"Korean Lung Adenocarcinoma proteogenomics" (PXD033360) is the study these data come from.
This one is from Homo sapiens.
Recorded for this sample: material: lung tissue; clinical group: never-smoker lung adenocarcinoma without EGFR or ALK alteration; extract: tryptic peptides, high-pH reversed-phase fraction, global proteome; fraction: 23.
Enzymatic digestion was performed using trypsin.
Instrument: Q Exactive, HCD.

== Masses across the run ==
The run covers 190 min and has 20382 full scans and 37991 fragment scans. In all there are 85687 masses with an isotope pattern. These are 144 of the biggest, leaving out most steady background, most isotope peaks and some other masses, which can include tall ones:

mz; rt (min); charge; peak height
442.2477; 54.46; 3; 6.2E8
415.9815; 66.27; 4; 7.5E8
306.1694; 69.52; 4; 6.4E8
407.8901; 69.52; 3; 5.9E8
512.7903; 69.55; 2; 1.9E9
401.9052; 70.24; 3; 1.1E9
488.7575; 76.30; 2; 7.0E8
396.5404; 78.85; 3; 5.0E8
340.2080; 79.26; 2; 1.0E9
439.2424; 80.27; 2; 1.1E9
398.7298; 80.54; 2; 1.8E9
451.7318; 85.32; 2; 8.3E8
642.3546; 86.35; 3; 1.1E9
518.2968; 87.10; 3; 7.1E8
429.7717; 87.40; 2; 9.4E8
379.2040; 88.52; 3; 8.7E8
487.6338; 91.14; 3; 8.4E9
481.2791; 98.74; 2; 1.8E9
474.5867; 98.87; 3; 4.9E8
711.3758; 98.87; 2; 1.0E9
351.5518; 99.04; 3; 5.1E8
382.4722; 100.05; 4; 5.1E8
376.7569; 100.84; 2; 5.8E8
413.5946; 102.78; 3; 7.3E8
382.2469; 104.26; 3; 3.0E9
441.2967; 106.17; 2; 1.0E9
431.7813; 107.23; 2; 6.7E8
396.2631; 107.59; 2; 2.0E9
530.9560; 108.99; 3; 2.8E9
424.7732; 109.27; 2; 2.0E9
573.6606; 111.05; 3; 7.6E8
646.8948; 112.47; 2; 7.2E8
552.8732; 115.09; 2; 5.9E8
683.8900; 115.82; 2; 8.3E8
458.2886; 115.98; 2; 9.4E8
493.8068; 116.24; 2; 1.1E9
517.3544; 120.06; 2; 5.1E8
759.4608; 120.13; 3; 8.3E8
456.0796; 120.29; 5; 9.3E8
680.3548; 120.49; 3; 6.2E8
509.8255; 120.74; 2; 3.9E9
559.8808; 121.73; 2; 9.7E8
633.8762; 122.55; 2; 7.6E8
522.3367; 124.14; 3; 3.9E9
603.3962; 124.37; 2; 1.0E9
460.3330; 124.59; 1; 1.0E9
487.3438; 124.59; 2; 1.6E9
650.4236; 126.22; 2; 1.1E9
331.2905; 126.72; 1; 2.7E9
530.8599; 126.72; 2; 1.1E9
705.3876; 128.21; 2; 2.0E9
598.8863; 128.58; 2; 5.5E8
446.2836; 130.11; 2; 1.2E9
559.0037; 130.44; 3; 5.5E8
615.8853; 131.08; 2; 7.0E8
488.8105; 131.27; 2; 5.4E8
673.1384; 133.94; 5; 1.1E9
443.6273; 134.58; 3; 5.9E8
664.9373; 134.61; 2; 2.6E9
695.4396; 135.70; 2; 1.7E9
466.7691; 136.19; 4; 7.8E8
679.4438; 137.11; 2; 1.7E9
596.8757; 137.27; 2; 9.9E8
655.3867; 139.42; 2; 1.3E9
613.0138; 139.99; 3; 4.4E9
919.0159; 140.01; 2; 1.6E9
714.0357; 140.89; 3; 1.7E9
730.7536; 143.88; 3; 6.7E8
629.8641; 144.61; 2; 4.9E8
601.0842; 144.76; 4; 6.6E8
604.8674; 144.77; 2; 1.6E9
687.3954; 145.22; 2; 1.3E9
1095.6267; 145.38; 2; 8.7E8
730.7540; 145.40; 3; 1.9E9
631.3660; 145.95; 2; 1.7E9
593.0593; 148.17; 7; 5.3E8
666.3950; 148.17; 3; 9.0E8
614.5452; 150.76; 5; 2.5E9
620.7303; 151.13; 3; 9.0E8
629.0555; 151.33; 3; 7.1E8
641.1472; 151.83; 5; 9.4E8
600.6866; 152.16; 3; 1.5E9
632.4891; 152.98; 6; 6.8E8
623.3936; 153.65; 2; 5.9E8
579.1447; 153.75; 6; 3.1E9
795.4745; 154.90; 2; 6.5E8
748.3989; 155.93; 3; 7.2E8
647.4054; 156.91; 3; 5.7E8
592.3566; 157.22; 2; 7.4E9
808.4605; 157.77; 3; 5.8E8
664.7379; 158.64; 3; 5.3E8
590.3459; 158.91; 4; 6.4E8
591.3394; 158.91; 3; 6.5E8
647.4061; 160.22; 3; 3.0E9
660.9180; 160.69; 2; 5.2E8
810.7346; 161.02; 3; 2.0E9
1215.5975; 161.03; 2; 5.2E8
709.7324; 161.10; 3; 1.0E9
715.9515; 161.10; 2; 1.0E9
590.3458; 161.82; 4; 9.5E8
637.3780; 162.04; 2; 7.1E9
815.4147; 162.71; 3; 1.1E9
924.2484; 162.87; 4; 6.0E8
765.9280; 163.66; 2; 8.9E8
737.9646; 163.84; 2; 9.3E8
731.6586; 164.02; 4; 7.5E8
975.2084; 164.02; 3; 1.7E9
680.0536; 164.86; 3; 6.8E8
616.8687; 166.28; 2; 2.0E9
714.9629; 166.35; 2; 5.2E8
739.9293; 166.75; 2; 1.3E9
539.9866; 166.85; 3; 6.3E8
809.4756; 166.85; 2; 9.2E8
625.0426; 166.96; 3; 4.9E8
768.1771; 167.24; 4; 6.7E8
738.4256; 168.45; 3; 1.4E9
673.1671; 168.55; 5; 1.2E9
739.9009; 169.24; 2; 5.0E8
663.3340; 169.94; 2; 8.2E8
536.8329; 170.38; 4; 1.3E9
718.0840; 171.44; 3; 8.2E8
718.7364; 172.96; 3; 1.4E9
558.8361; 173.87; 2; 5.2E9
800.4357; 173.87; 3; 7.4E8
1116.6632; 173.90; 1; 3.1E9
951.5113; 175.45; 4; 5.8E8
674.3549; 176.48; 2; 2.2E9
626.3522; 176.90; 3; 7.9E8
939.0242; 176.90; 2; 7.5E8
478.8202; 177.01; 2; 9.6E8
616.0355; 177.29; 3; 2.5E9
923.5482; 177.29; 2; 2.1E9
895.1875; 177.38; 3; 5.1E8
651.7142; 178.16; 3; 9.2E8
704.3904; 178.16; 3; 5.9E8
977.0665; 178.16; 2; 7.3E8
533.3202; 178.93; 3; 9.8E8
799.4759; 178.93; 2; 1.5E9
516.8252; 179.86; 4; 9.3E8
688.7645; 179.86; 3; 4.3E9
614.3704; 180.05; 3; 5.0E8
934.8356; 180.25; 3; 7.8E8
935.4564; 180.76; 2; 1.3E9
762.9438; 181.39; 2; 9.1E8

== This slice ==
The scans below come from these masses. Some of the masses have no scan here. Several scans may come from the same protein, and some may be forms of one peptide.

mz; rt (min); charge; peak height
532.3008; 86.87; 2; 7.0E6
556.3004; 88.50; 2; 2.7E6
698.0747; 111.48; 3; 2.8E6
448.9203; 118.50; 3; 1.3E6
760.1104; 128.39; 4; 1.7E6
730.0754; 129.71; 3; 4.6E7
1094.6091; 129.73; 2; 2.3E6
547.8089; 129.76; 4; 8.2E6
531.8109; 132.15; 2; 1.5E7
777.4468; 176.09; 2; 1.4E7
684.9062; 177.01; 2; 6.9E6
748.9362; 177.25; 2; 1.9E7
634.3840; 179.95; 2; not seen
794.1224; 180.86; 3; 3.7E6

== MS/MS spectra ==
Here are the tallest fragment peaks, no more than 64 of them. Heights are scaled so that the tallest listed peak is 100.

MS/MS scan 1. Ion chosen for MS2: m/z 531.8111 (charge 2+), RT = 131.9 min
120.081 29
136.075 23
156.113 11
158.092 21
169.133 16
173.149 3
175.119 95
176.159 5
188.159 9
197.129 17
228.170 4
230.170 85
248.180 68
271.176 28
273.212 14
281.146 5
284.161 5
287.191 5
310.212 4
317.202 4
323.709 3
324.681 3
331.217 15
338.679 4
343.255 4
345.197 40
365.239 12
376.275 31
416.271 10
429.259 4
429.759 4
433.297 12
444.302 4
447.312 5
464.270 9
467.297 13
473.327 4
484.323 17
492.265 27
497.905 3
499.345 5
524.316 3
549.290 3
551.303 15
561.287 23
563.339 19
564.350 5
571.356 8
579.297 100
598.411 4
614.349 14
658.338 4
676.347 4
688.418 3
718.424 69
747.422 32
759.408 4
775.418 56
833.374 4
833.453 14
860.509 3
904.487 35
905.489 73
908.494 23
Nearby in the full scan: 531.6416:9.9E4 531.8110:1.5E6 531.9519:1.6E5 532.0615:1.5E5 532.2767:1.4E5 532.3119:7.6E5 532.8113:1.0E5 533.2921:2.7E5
Call: [TMT6plex]-DFSPVLR, 99%
Protein: 17-beta-hydroxysteroid dehydrogenase type 2 (HSD17B2, P37059)
Ions assigned: 175.12 -> y1, 484.32 -> y4, 571.36 -> y5, 718.42 -> y6, 345.20 -> b1, 492.27 -> b2, 579.30 -> b3, 676.35 -> b4, 775.42 -> b5, 158.09 -> y1-NH3, 271.18 -> y2-NH3, 467.30 -> y4-NH3, 561.29 -> b3-H2O, 658.34 -> b4-H2O, 317.20 -> a1, 464.27 -> a2, 551.30 -> a3, 747.42 -> a5, 169.13 -> int PV-CO, 197.13 -> int PV, 284.16 -> int SPV, 310.21 -> int PVL, 120.08 -> F immonium, 230.17 -> cleaved tag

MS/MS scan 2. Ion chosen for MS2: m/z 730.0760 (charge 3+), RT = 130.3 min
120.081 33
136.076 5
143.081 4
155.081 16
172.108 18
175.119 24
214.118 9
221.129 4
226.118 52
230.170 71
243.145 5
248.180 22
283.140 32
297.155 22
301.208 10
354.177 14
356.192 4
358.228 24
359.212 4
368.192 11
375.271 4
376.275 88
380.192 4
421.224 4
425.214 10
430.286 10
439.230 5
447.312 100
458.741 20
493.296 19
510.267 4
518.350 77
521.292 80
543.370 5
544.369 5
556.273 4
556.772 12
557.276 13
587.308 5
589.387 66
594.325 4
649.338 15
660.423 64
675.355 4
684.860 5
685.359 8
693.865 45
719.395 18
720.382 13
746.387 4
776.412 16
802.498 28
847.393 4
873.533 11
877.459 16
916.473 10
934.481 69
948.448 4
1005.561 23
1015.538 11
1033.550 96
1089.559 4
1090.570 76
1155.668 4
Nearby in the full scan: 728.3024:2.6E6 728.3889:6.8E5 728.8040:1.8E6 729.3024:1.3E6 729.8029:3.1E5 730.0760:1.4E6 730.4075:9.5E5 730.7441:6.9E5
Call: [TMT6plex]-AGYPTGTGVGPQAAAAAAAK[TMT6plex], 99%
Protein: Elastin (ELN, P15502)
Ions assigned: 376.28 -> y1, 447.31 -> y2, 518.35 -> y3, 589.39 -> y4, 660.42 -> y5, 802.50 -> y7, 873.53 -> y8, 1155.67 -> y11, 301.21 -> b1, 358.23 -> b2, 521.29 -> b3, 719.40 -> b5, 776.41 -> b6, 877.46 -> b7, 934.48 -> b8, 1033.55 -> b9, 1090.57 -> b10, 430.29 -> y2-NH3, 916.47 -> b8-H2O, 1015.54 -> b9-H2O, 493.30 -> a3, 1005.56 -> a9, 143.08 -> int AA, 155.08 -> int GP, 214.12 -> int GVG, 226.12 -> int PQ, 283.14 -> int GPQ, 297.16 -> int PQA, 354.18 -> int GPQA, 368.19 -> int PQAA, 439.23 -> int PQAAA, 510.27 -> int PQAAAA, 136.08 -> Y immonium, 230.17 -> cleaved tag

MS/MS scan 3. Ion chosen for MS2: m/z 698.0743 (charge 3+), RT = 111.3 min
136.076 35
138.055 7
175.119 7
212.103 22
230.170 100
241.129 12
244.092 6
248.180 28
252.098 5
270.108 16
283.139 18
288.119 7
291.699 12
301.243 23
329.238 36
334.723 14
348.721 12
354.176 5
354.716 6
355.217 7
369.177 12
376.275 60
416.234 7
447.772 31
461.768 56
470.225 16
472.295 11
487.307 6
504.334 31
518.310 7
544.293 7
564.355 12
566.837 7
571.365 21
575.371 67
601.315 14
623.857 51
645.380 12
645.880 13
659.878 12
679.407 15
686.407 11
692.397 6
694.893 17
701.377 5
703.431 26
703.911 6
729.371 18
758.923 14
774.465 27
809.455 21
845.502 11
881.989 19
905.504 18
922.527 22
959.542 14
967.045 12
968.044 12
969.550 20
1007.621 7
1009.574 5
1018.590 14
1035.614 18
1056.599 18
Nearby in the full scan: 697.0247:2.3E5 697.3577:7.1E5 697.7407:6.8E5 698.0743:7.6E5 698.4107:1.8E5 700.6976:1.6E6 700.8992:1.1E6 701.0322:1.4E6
Call: [TMT6plex]-VPRNPELPNAAQAQK[TMT6plex] with an M+1 precursor, 99%
Protein: SWI/SNF-related matrix-associated actin-dependent regulator of chromatin subfamily A member 5 (SMARCA5, O60264)
Ions assigned: 376.28 -> y1, 504.33 -> y2, 575.37 -> y3, 703.43 -> y4, 774.47 -> y5, 845.50 -> y6, 959.54 -> y7, 1056.60 -> y8, 881.99 -> y14^2, 329.24 -> b1, 291.70 -> b3^2, 348.72 -> b4^2, 922.53 -> b6, 461.77 -> b6^2, 1035.61 -> b7, 518.31 -> b7^2, 566.84 -> b8^2, 623.86 -> b9^2, 694.89 -> b11^2, 758.92 -> b12^2, 487.31 -> y2-NH3, 686.41 -> y4-NH3, 679.41 -> b4-NH3, 905.50 -> b6-NH3, 1018.59 -> b7-NH3, 301.24 -> a1, 1007.62 -> a7, 212.10 -> int NP, 283.14 -> int PNA, 354.18 -> int PNAA, 230.17 -> cleaved tag

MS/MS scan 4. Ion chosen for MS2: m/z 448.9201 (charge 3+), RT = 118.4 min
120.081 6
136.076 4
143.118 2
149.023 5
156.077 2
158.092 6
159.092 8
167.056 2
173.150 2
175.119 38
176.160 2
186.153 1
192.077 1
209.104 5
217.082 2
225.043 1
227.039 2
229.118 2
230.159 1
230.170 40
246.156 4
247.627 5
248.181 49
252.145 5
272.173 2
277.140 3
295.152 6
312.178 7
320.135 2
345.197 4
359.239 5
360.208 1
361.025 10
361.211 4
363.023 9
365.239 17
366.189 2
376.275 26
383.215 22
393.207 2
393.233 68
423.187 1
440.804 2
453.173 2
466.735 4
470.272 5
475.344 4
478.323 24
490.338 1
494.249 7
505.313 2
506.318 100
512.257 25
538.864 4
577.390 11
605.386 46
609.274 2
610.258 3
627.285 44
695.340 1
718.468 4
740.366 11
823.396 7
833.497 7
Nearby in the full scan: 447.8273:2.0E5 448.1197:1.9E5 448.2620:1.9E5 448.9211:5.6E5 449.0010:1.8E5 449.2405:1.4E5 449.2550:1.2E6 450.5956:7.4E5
Call: [TMT6plex]-YLVIDEAHR, 99%
Protein: SWI/SNF-related matrix-associated actin-dependent regulator of chromatin subfamily A member 5 (SMARCA5, O60264) (or a close relative)
Ions assigned: 175.12 -> y1, 312.18 -> y2, 383.22 -> y3, 512.26 -> y4, 627.29 -> y5, 740.37 -> y6, 393.23 -> b1, 506.32 -> b2, 605.39 -> b3, 718.47 -> b4, 833.50 -> b5, 158.09 -> y1-NH3, 295.15 -> y2-NH3, 366.19 -> y3-NH3, 494.25 -> y4-H2O, 247.63 -> y4-H2O^2, 609.27 -> y5-H2O, 610.26 -> y5-NH3, 365.24 -> a1, 478.32 -> a2, 577.39 -> a3, 209.10 -> int AH, 229.12 -> int ID, 453.17 -> int DEAH, 136.08 -> Y immonium, 230.17 -> cleaved tag

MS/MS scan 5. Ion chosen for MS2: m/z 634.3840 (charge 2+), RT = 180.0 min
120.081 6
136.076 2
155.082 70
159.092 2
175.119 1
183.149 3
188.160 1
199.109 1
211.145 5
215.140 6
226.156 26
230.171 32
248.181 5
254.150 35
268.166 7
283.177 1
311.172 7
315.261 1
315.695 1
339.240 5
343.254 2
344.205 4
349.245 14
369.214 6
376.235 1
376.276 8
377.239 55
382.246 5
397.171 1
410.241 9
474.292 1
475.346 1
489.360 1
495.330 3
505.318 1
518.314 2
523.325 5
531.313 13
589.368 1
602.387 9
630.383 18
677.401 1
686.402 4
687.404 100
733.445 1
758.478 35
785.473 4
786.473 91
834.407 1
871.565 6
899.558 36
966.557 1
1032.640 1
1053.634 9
Call: [TMT6plex]-FPGVGVLPGVP, 99%
Protein: Elastin (ELN, P15502)
Ions assigned: 215.14 -> y2, 369.21 -> y4, 377.24 -> b1, 474.29 -> b2, 531.31 -> b3, 630.38 -> b4, 687.40 -> b5, 786.47 -> b6, 899.56 -> b7, 1053.63 -> b9, 254.15 -> y3-H2O, 349.25 -> a1, 602.39 -> a4, 758.48 -> a6, 871.57 -> a7, 155.08 -> int PG, 183.15 -> int LP-CO, 211.15 -> int LP, 268.17 -> int LPG, 311.17 -> int PGVG, 410.24 -> int PGVGV, 523.33 -> int PGVGVL, 120.08 -> F immonium, 230.17 -> cleaved tag

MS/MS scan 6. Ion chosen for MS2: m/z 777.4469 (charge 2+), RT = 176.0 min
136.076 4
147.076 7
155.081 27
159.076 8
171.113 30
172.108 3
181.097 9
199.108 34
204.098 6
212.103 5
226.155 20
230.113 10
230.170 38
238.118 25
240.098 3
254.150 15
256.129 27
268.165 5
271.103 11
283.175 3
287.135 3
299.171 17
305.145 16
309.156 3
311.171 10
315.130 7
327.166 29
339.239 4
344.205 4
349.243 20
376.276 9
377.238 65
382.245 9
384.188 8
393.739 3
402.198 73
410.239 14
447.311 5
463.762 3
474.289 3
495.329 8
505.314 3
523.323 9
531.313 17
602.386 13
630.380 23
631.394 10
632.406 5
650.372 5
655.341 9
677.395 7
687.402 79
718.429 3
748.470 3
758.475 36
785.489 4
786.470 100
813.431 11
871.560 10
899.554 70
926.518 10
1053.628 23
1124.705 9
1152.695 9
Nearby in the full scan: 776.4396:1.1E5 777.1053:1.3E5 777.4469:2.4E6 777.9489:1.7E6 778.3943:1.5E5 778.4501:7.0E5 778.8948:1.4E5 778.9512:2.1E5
Compared with scan 5, this peptide measures about 286.13 Da heavier. Shared peaks include that scan's b1, b2, b3, b4, b5, b6, b7 and b9. Shifted by that mass: that scan's y4 to 655.34 (y8 here).
Call: [TMT6plex]-FPGVGVLPGVPTGAG, 99%
Protein: Elastin (ELN, P15502)
Ions assigned: 147.08 -> y2, 204.10 -> y3, 305.15 -> y4, 402.20 -> y5, 655.34 -> y8, 377.24 -> b1, 474.29 -> b2, 531.31 -> b3, 630.38 -> b4, 687.40 -> b5, 786.47 -> b6, 899.55 -> b7, 1053.63 -> b9, 1152.70 -> b10, 287.14 -> y4-H2O, 384.19 -> y5-H2O, 349.24 -> a1, 602.39 -> a4, 758.48 -> a6, 871.56 -> a7, 1124.71 -> a10, 155.08 -> int PG, 159.08 -> int TG, 171.11 -> int PT-CO, 181.10 -> int PT-H2O, 199.11 -> int PT, 212.10 -> int TGA-H2O, 230.11 -> int TGA, 238.12 -> int PTG-H2O, 254.15 -> int PGV, 256.13 -> int PTG, 268.17 -> int LPG, 311.17 -> int PGVG, 327.17 -> int PTGA, 410.24 -> int PGVGV, 523.32 -> int PGVGVL, 230.17 -> cleaved tag

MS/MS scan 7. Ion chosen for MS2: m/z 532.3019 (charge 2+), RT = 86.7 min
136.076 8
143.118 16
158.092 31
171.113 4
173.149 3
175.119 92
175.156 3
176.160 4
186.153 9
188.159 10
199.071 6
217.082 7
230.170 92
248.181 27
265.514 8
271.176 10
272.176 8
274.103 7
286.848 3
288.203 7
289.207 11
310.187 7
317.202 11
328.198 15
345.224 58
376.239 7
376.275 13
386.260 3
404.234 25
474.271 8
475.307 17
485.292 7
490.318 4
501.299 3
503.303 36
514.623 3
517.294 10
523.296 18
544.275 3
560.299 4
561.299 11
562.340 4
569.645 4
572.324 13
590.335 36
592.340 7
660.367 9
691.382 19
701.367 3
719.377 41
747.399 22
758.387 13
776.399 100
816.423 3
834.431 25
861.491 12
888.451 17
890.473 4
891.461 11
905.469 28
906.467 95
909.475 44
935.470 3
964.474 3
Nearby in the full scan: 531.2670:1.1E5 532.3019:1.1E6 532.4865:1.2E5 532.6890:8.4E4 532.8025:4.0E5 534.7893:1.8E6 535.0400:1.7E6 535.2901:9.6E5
Call: [TMT6plex]-SSVSEGIR, 99%
Protein: Conserved oligomeric Golgi complex subunit 2 (COG2, Q14746)
Ions assigned: 175.12 -> y1, 288.20 -> y2, 345.22 -> y3, 474.27 -> y4, 561.30 -> y5, 660.37 -> y6, 747.40 -> y7, 317.20 -> b1, 404.23 -> b2, 503.30 -> b3, 590.34 -> b4, 719.38 -> b5, 776.40 -> b6, 158.09 -> y1-NH3, 271.18 -> y2-NH3, 328.20 -> y3-NH3, 544.28 -> y5-NH3, 485.29 -> b3-H2O, 572.32 -> b4-H2O, 701.37 -> b5-H2O, 758.39 -> b6-H2O, 289.21 -> a1, 376.24 -> a2, 475.31 -> a3, 562.34 -> a4, 691.38 -> a5, 523.30 -> prec-H2O^2, 143.12 -> int GI-CO, 171.11 -> int GI, 199.07 -> int SE-H2O, 217.08 -> int SE, 274.10 -> int SEG, 230.17 -> cleaved tag

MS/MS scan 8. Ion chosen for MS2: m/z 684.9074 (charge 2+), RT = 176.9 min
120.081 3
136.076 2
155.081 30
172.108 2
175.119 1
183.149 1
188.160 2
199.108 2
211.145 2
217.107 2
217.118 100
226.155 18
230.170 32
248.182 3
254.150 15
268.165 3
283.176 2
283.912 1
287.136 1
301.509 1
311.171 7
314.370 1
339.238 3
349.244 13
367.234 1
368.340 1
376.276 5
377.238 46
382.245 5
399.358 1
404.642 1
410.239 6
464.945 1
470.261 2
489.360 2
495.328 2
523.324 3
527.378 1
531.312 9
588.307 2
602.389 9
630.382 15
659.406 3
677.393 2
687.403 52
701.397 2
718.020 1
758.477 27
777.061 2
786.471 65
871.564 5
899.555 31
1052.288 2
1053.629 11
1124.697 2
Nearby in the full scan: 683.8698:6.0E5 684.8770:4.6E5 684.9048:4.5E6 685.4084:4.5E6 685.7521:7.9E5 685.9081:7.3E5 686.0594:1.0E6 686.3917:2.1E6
Against scan 5, this peptide measures about 101.05 Da heavier. The peaks in common include that scan's b1, b3, b4, b5, b6, b7 and b9. Moved by the same mass: scan 5's y4 to 470.26 (y5 here).
Call: [TMT6plex]-FPGVGVLPGVPT, 99%
Protein: Elastin (ELN, P15502)
Ions assigned: 217.12 -> y2, 470.26 -> y5, 377.24 -> b1, 531.31 -> b3, 630.38 -> b4, 687.40 -> b5, 786.47 -> b6, 899.56 -> b7, 1053.63 -> b9, 199.11 -> y2-H2O, 349.24 -> a1, 602.39 -> a4, 659.41 -> a5, 758.48 -> a6, 871.56 -> a7, 155.08 -> int PG, 183.15 -> int LP-CO, 211.15 -> int LP, 254.15 -> int PGV, 268.17 -> int LPG, 311.17 -> int PGVG, 367.23 -> int GVLP, 410.24 -> int PGVGV, 523.32 -> int PGVGVL, 120.08 -> F immonium, 230.17 -> cleaved tag

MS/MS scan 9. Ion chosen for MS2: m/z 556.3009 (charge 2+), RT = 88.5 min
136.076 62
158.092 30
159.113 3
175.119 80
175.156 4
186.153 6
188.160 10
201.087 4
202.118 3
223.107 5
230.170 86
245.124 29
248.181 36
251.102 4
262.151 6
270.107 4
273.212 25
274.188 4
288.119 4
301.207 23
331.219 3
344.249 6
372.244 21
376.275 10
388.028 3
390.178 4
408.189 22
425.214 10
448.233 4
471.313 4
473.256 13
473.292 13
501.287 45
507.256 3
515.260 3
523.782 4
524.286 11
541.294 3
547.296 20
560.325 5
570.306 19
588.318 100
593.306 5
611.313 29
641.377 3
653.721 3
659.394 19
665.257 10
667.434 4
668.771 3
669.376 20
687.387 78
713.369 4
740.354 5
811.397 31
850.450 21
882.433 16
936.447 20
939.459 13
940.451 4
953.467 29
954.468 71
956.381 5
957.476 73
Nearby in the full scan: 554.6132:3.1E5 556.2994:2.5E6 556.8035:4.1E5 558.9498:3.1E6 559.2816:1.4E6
Call: [TMT6plex]-AAESVYSR, 99%
Protein: V-type proton ATPase 116 kDa subunit a 2 (ATP6V0A2, Q9Y487)
Ions assigned: 175.12 -> y1, 262.15 -> y2, 425.21 -> y3, 524.29 -> y4, 611.31 -> y5, 740.35 -> y6, 811.40 -> y7, 301.21 -> b1, 372.24 -> b2, 501.29 -> b3, 588.32 -> b4, 687.39 -> b5, 850.45 -> b6, 158.09 -> y1-NH3, 245.12 -> y2-NH3, 408.19 -> y3-NH3, 507.26 -> y4-NH3, 593.31 -> y5-H2O, 570.31 -> b4-H2O, 669.38 -> b5-H2O, 273.21 -> a1, 344.25 -> a2, 473.29 -> a3, 560.33 -> a4, 659.39 -> a5, 547.30 -> prec-H2O^2, 201.09 -> int AE, 223.11 -> int YS-CO, 251.10 -> int YS, 270.11 -> int AES-H2O, 288.12 -> int AES, 136.08 -> Y immonium, 230.17 -> cleaved tag

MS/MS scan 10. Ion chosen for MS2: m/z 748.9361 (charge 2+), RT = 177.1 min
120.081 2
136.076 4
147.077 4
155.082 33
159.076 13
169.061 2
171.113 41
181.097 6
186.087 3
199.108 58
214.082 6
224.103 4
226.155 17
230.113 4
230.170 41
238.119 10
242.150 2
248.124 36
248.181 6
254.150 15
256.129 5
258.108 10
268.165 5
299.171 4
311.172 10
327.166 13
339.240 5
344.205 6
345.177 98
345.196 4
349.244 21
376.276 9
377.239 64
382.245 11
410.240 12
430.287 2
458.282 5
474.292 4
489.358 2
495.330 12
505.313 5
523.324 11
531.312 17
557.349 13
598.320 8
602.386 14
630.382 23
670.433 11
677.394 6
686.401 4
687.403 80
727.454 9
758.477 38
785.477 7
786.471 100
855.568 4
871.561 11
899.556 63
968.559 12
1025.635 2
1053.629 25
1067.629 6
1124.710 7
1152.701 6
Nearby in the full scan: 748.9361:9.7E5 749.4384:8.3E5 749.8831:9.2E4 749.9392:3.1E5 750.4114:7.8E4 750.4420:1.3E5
Relative to scan 6, this peptide measures about 57.02 Da lighter. Recurring here: scan 6's b2, b3, b4, b5, b6, b7, b9 and b10. Shifted by that mass: that scan's y3 to 147.08 (y2 here), y4 to 248.12 (y3 here), y5 to 345.18 (y4 here), y8 to 598.32 (y7 here).
Call: [TMT6plex]-FPGVGVLPGVPTGA, 99%
Protein: Elastin (ELN, P15502)
Ions assigned: 147.08 -> y2, 248.12 -> y3, 345.18 -> y4, 598.32 -> y7, 377.24 -> b1, 474.29 -> b2, 531.31 -> b3, 630.38 -> b4, 687.40 -> b5, 786.47 -> b6, 899.56 -> b7, 1053.63 -> b9, 1152.70 -> b10, 230.11 -> y3-H2O, 327.17 -> y4-H2O, 349.24 -> a1, 602.39 -> a4, 758.48 -> a6, 871.56 -> a7, 1025.64 -> a9, 1124.71 -> a10, 155.08 -> int PG, 159.08 -> int TG, 171.11 -> int PT-CO, 181.10 -> int PT-H2O, 199.11 -> int PT, 238.12 -> int PTG-H2O, 254.15 -> int PGV, 256.13 -> int PTG, 268.17 -> int LPG, 311.17 -> int PGVG, 410.24 -> int PGVGV, 523.32 -> int PGVGVL, 120.08 -> F immonium, 230.17 -> cleaved tag

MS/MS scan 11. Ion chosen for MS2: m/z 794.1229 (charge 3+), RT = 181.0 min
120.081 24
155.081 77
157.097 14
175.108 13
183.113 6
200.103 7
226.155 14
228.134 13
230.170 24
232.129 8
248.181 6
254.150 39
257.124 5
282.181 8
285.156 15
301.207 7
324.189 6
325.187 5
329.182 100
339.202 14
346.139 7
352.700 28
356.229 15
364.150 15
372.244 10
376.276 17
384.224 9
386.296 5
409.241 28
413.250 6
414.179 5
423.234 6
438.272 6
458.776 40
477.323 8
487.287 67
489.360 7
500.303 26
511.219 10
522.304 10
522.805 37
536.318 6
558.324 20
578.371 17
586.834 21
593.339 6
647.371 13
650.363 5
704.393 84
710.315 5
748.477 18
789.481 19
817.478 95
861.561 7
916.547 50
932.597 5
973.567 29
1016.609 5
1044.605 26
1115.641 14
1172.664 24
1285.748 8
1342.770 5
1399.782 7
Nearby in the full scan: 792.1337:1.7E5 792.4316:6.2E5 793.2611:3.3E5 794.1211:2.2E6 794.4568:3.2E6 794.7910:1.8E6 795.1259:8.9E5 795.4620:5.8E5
Call: [TMT6plex]-AAQFGLVGAAGLGGLGVGGLGVPGVG, 99%
Protein: Elastin (ELN, P15502)
Ions assigned: 175.11 -> y2, 232.13 -> y3, 329.18 -> y4, 301.21 -> b1, 372.24 -> b2, 500.30 -> b3, 647.37 -> b4, 704.39 -> b5, 817.48 -> b6, 916.55 -> b7, 973.57 -> b8, 1044.61 -> b9, 1115.64 -> b10, 1172.66 -> b11, 1285.75 -> b12, 1342.77 -> b13, 1399.78 -> b14, 157.10 -> y2-H2O, 789.48 -> a6, 1016.61 -> a9, 155.08 -> int PG, 200.10 -> int AQ, 228.13 -> int VGA, 254.15 -> int GVP, 257.12 -> int GAAG, 285.16 -> int GLGG, 120.08 -> F immonium, 230.17 -> cleaved tag

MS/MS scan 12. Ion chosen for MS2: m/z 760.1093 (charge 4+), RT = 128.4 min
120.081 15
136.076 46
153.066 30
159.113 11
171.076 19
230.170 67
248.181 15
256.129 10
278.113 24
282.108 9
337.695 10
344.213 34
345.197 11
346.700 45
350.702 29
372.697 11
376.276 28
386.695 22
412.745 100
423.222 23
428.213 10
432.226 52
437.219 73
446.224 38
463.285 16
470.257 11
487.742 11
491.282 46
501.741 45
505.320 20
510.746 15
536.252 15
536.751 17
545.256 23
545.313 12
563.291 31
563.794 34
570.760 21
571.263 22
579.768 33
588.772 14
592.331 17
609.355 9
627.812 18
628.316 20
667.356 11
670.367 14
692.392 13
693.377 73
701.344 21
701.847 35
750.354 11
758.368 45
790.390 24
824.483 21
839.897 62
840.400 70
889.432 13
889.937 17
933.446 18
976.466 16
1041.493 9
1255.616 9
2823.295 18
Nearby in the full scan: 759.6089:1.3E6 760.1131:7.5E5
Call: [TMT6plex]-NFTM[Oxidation]DTESSVYNFEGEDYREK[TMT6plex] with an M+2 precursor, 99%
Protein: SWI/SNF-related matrix-associated actin-dependent regulator of chromatin subfamily A member 5 (SMARCA5, O60264)
Ions assigned: 376.28 -> y1, 505.32 -> y2, 824.48 -> y4, 412.75 -> y4^2, 470.26 -> y5^2, 563.29 -> y7^2, 627.81 -> y8^2, 701.34 -> y9^2, 758.37 -> y10^2, 839.90 -> y11^2, 889.43 -> y12^2, 976.47 -> y14^2, 344.21 -> b1, 491.28 -> b2, 592.33 -> b3, 790.39 -> b5-CH4SO, 463.29 -> a2, 120.08 -> F immonium, 136.08 -> Y immonium, 230.17 -> cleaved tag, 563.79 -> y7^2 13C, 628.32 -> y8^2 13C, 701.85 -> y9^2 13C, 840.40 -> y11^2 13C, 889.94 -> y12^2 13C

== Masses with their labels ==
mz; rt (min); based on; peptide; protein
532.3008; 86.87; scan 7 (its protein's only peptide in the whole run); [TMT6plex]-SSVSEGIR; COG2 (rests on one peptide)
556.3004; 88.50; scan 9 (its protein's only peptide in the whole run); [TMT6plex]-AAESVYSR; ATP6V0A2 (rests on one peptide)
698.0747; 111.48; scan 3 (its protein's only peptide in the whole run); [TMT6plex]-VPRNPELPNAAQAQK[TMT6plex] with an M+1 precursor; SMARCA5 (rests on one peptide)
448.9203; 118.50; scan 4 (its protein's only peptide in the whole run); [TMT6plex]-YLVIDEAHR; SMARCA5 (or a close relative) (rests on one peptide)
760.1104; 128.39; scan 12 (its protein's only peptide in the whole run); [TMT6plex]-NFTM[Oxidation]DTESSVYNFEGEDYREK[TMT6plex] with an M+2 precursor; SMARCA5 (rests on one peptide)
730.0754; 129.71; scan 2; [TMT6plex]-AGYPTGTGVGPQAAAAAAAK[TMT6plex]; ELN
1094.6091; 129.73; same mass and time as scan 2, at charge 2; [TMT6plex]-AGYPTGTGVGPQAAAAAAAK[TMT6plex]; ELN
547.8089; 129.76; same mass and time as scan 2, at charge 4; [TMT6plex]-AGYPTGTGVGPQAAAAAAAK[TMT6plex]; ELN
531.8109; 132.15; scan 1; [TMT6plex]-DFSPVLR; HSD17B2
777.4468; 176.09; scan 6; [TMT6plex]-FPGVGVLPGVPTGAG; ELN
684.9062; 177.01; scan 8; [TMT6plex]-FPGVGVLPGVPT; ELN
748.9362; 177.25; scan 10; [TMT6plex]-FPGVGVLPGVPTGA; ELN
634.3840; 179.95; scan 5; [TMT6plex]-FPGVGVLPGVP; ELN
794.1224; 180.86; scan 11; [TMT6plex]-AAQFGLVGAAGLGGLGVGGLGVPGVG; ELN

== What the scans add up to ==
- Scans 2, 5, 6, 8, 10 and 11: 6 peptides of Elastin (ELN, P15502). These scans cover residues 160-174, 242-261 and 698-723 of its 786 residues.
- Scans 3, 4 and 12: 3 peptides of SWI/SNF-related matrix-associated actin-dependent regulator of chromatin subfamily A member 5 (SMARCA5, O60264). These scans cover residues 304-312, 702-722 and 800-814 of its 1052 residues. 1 of the peptides could also come from a close relative.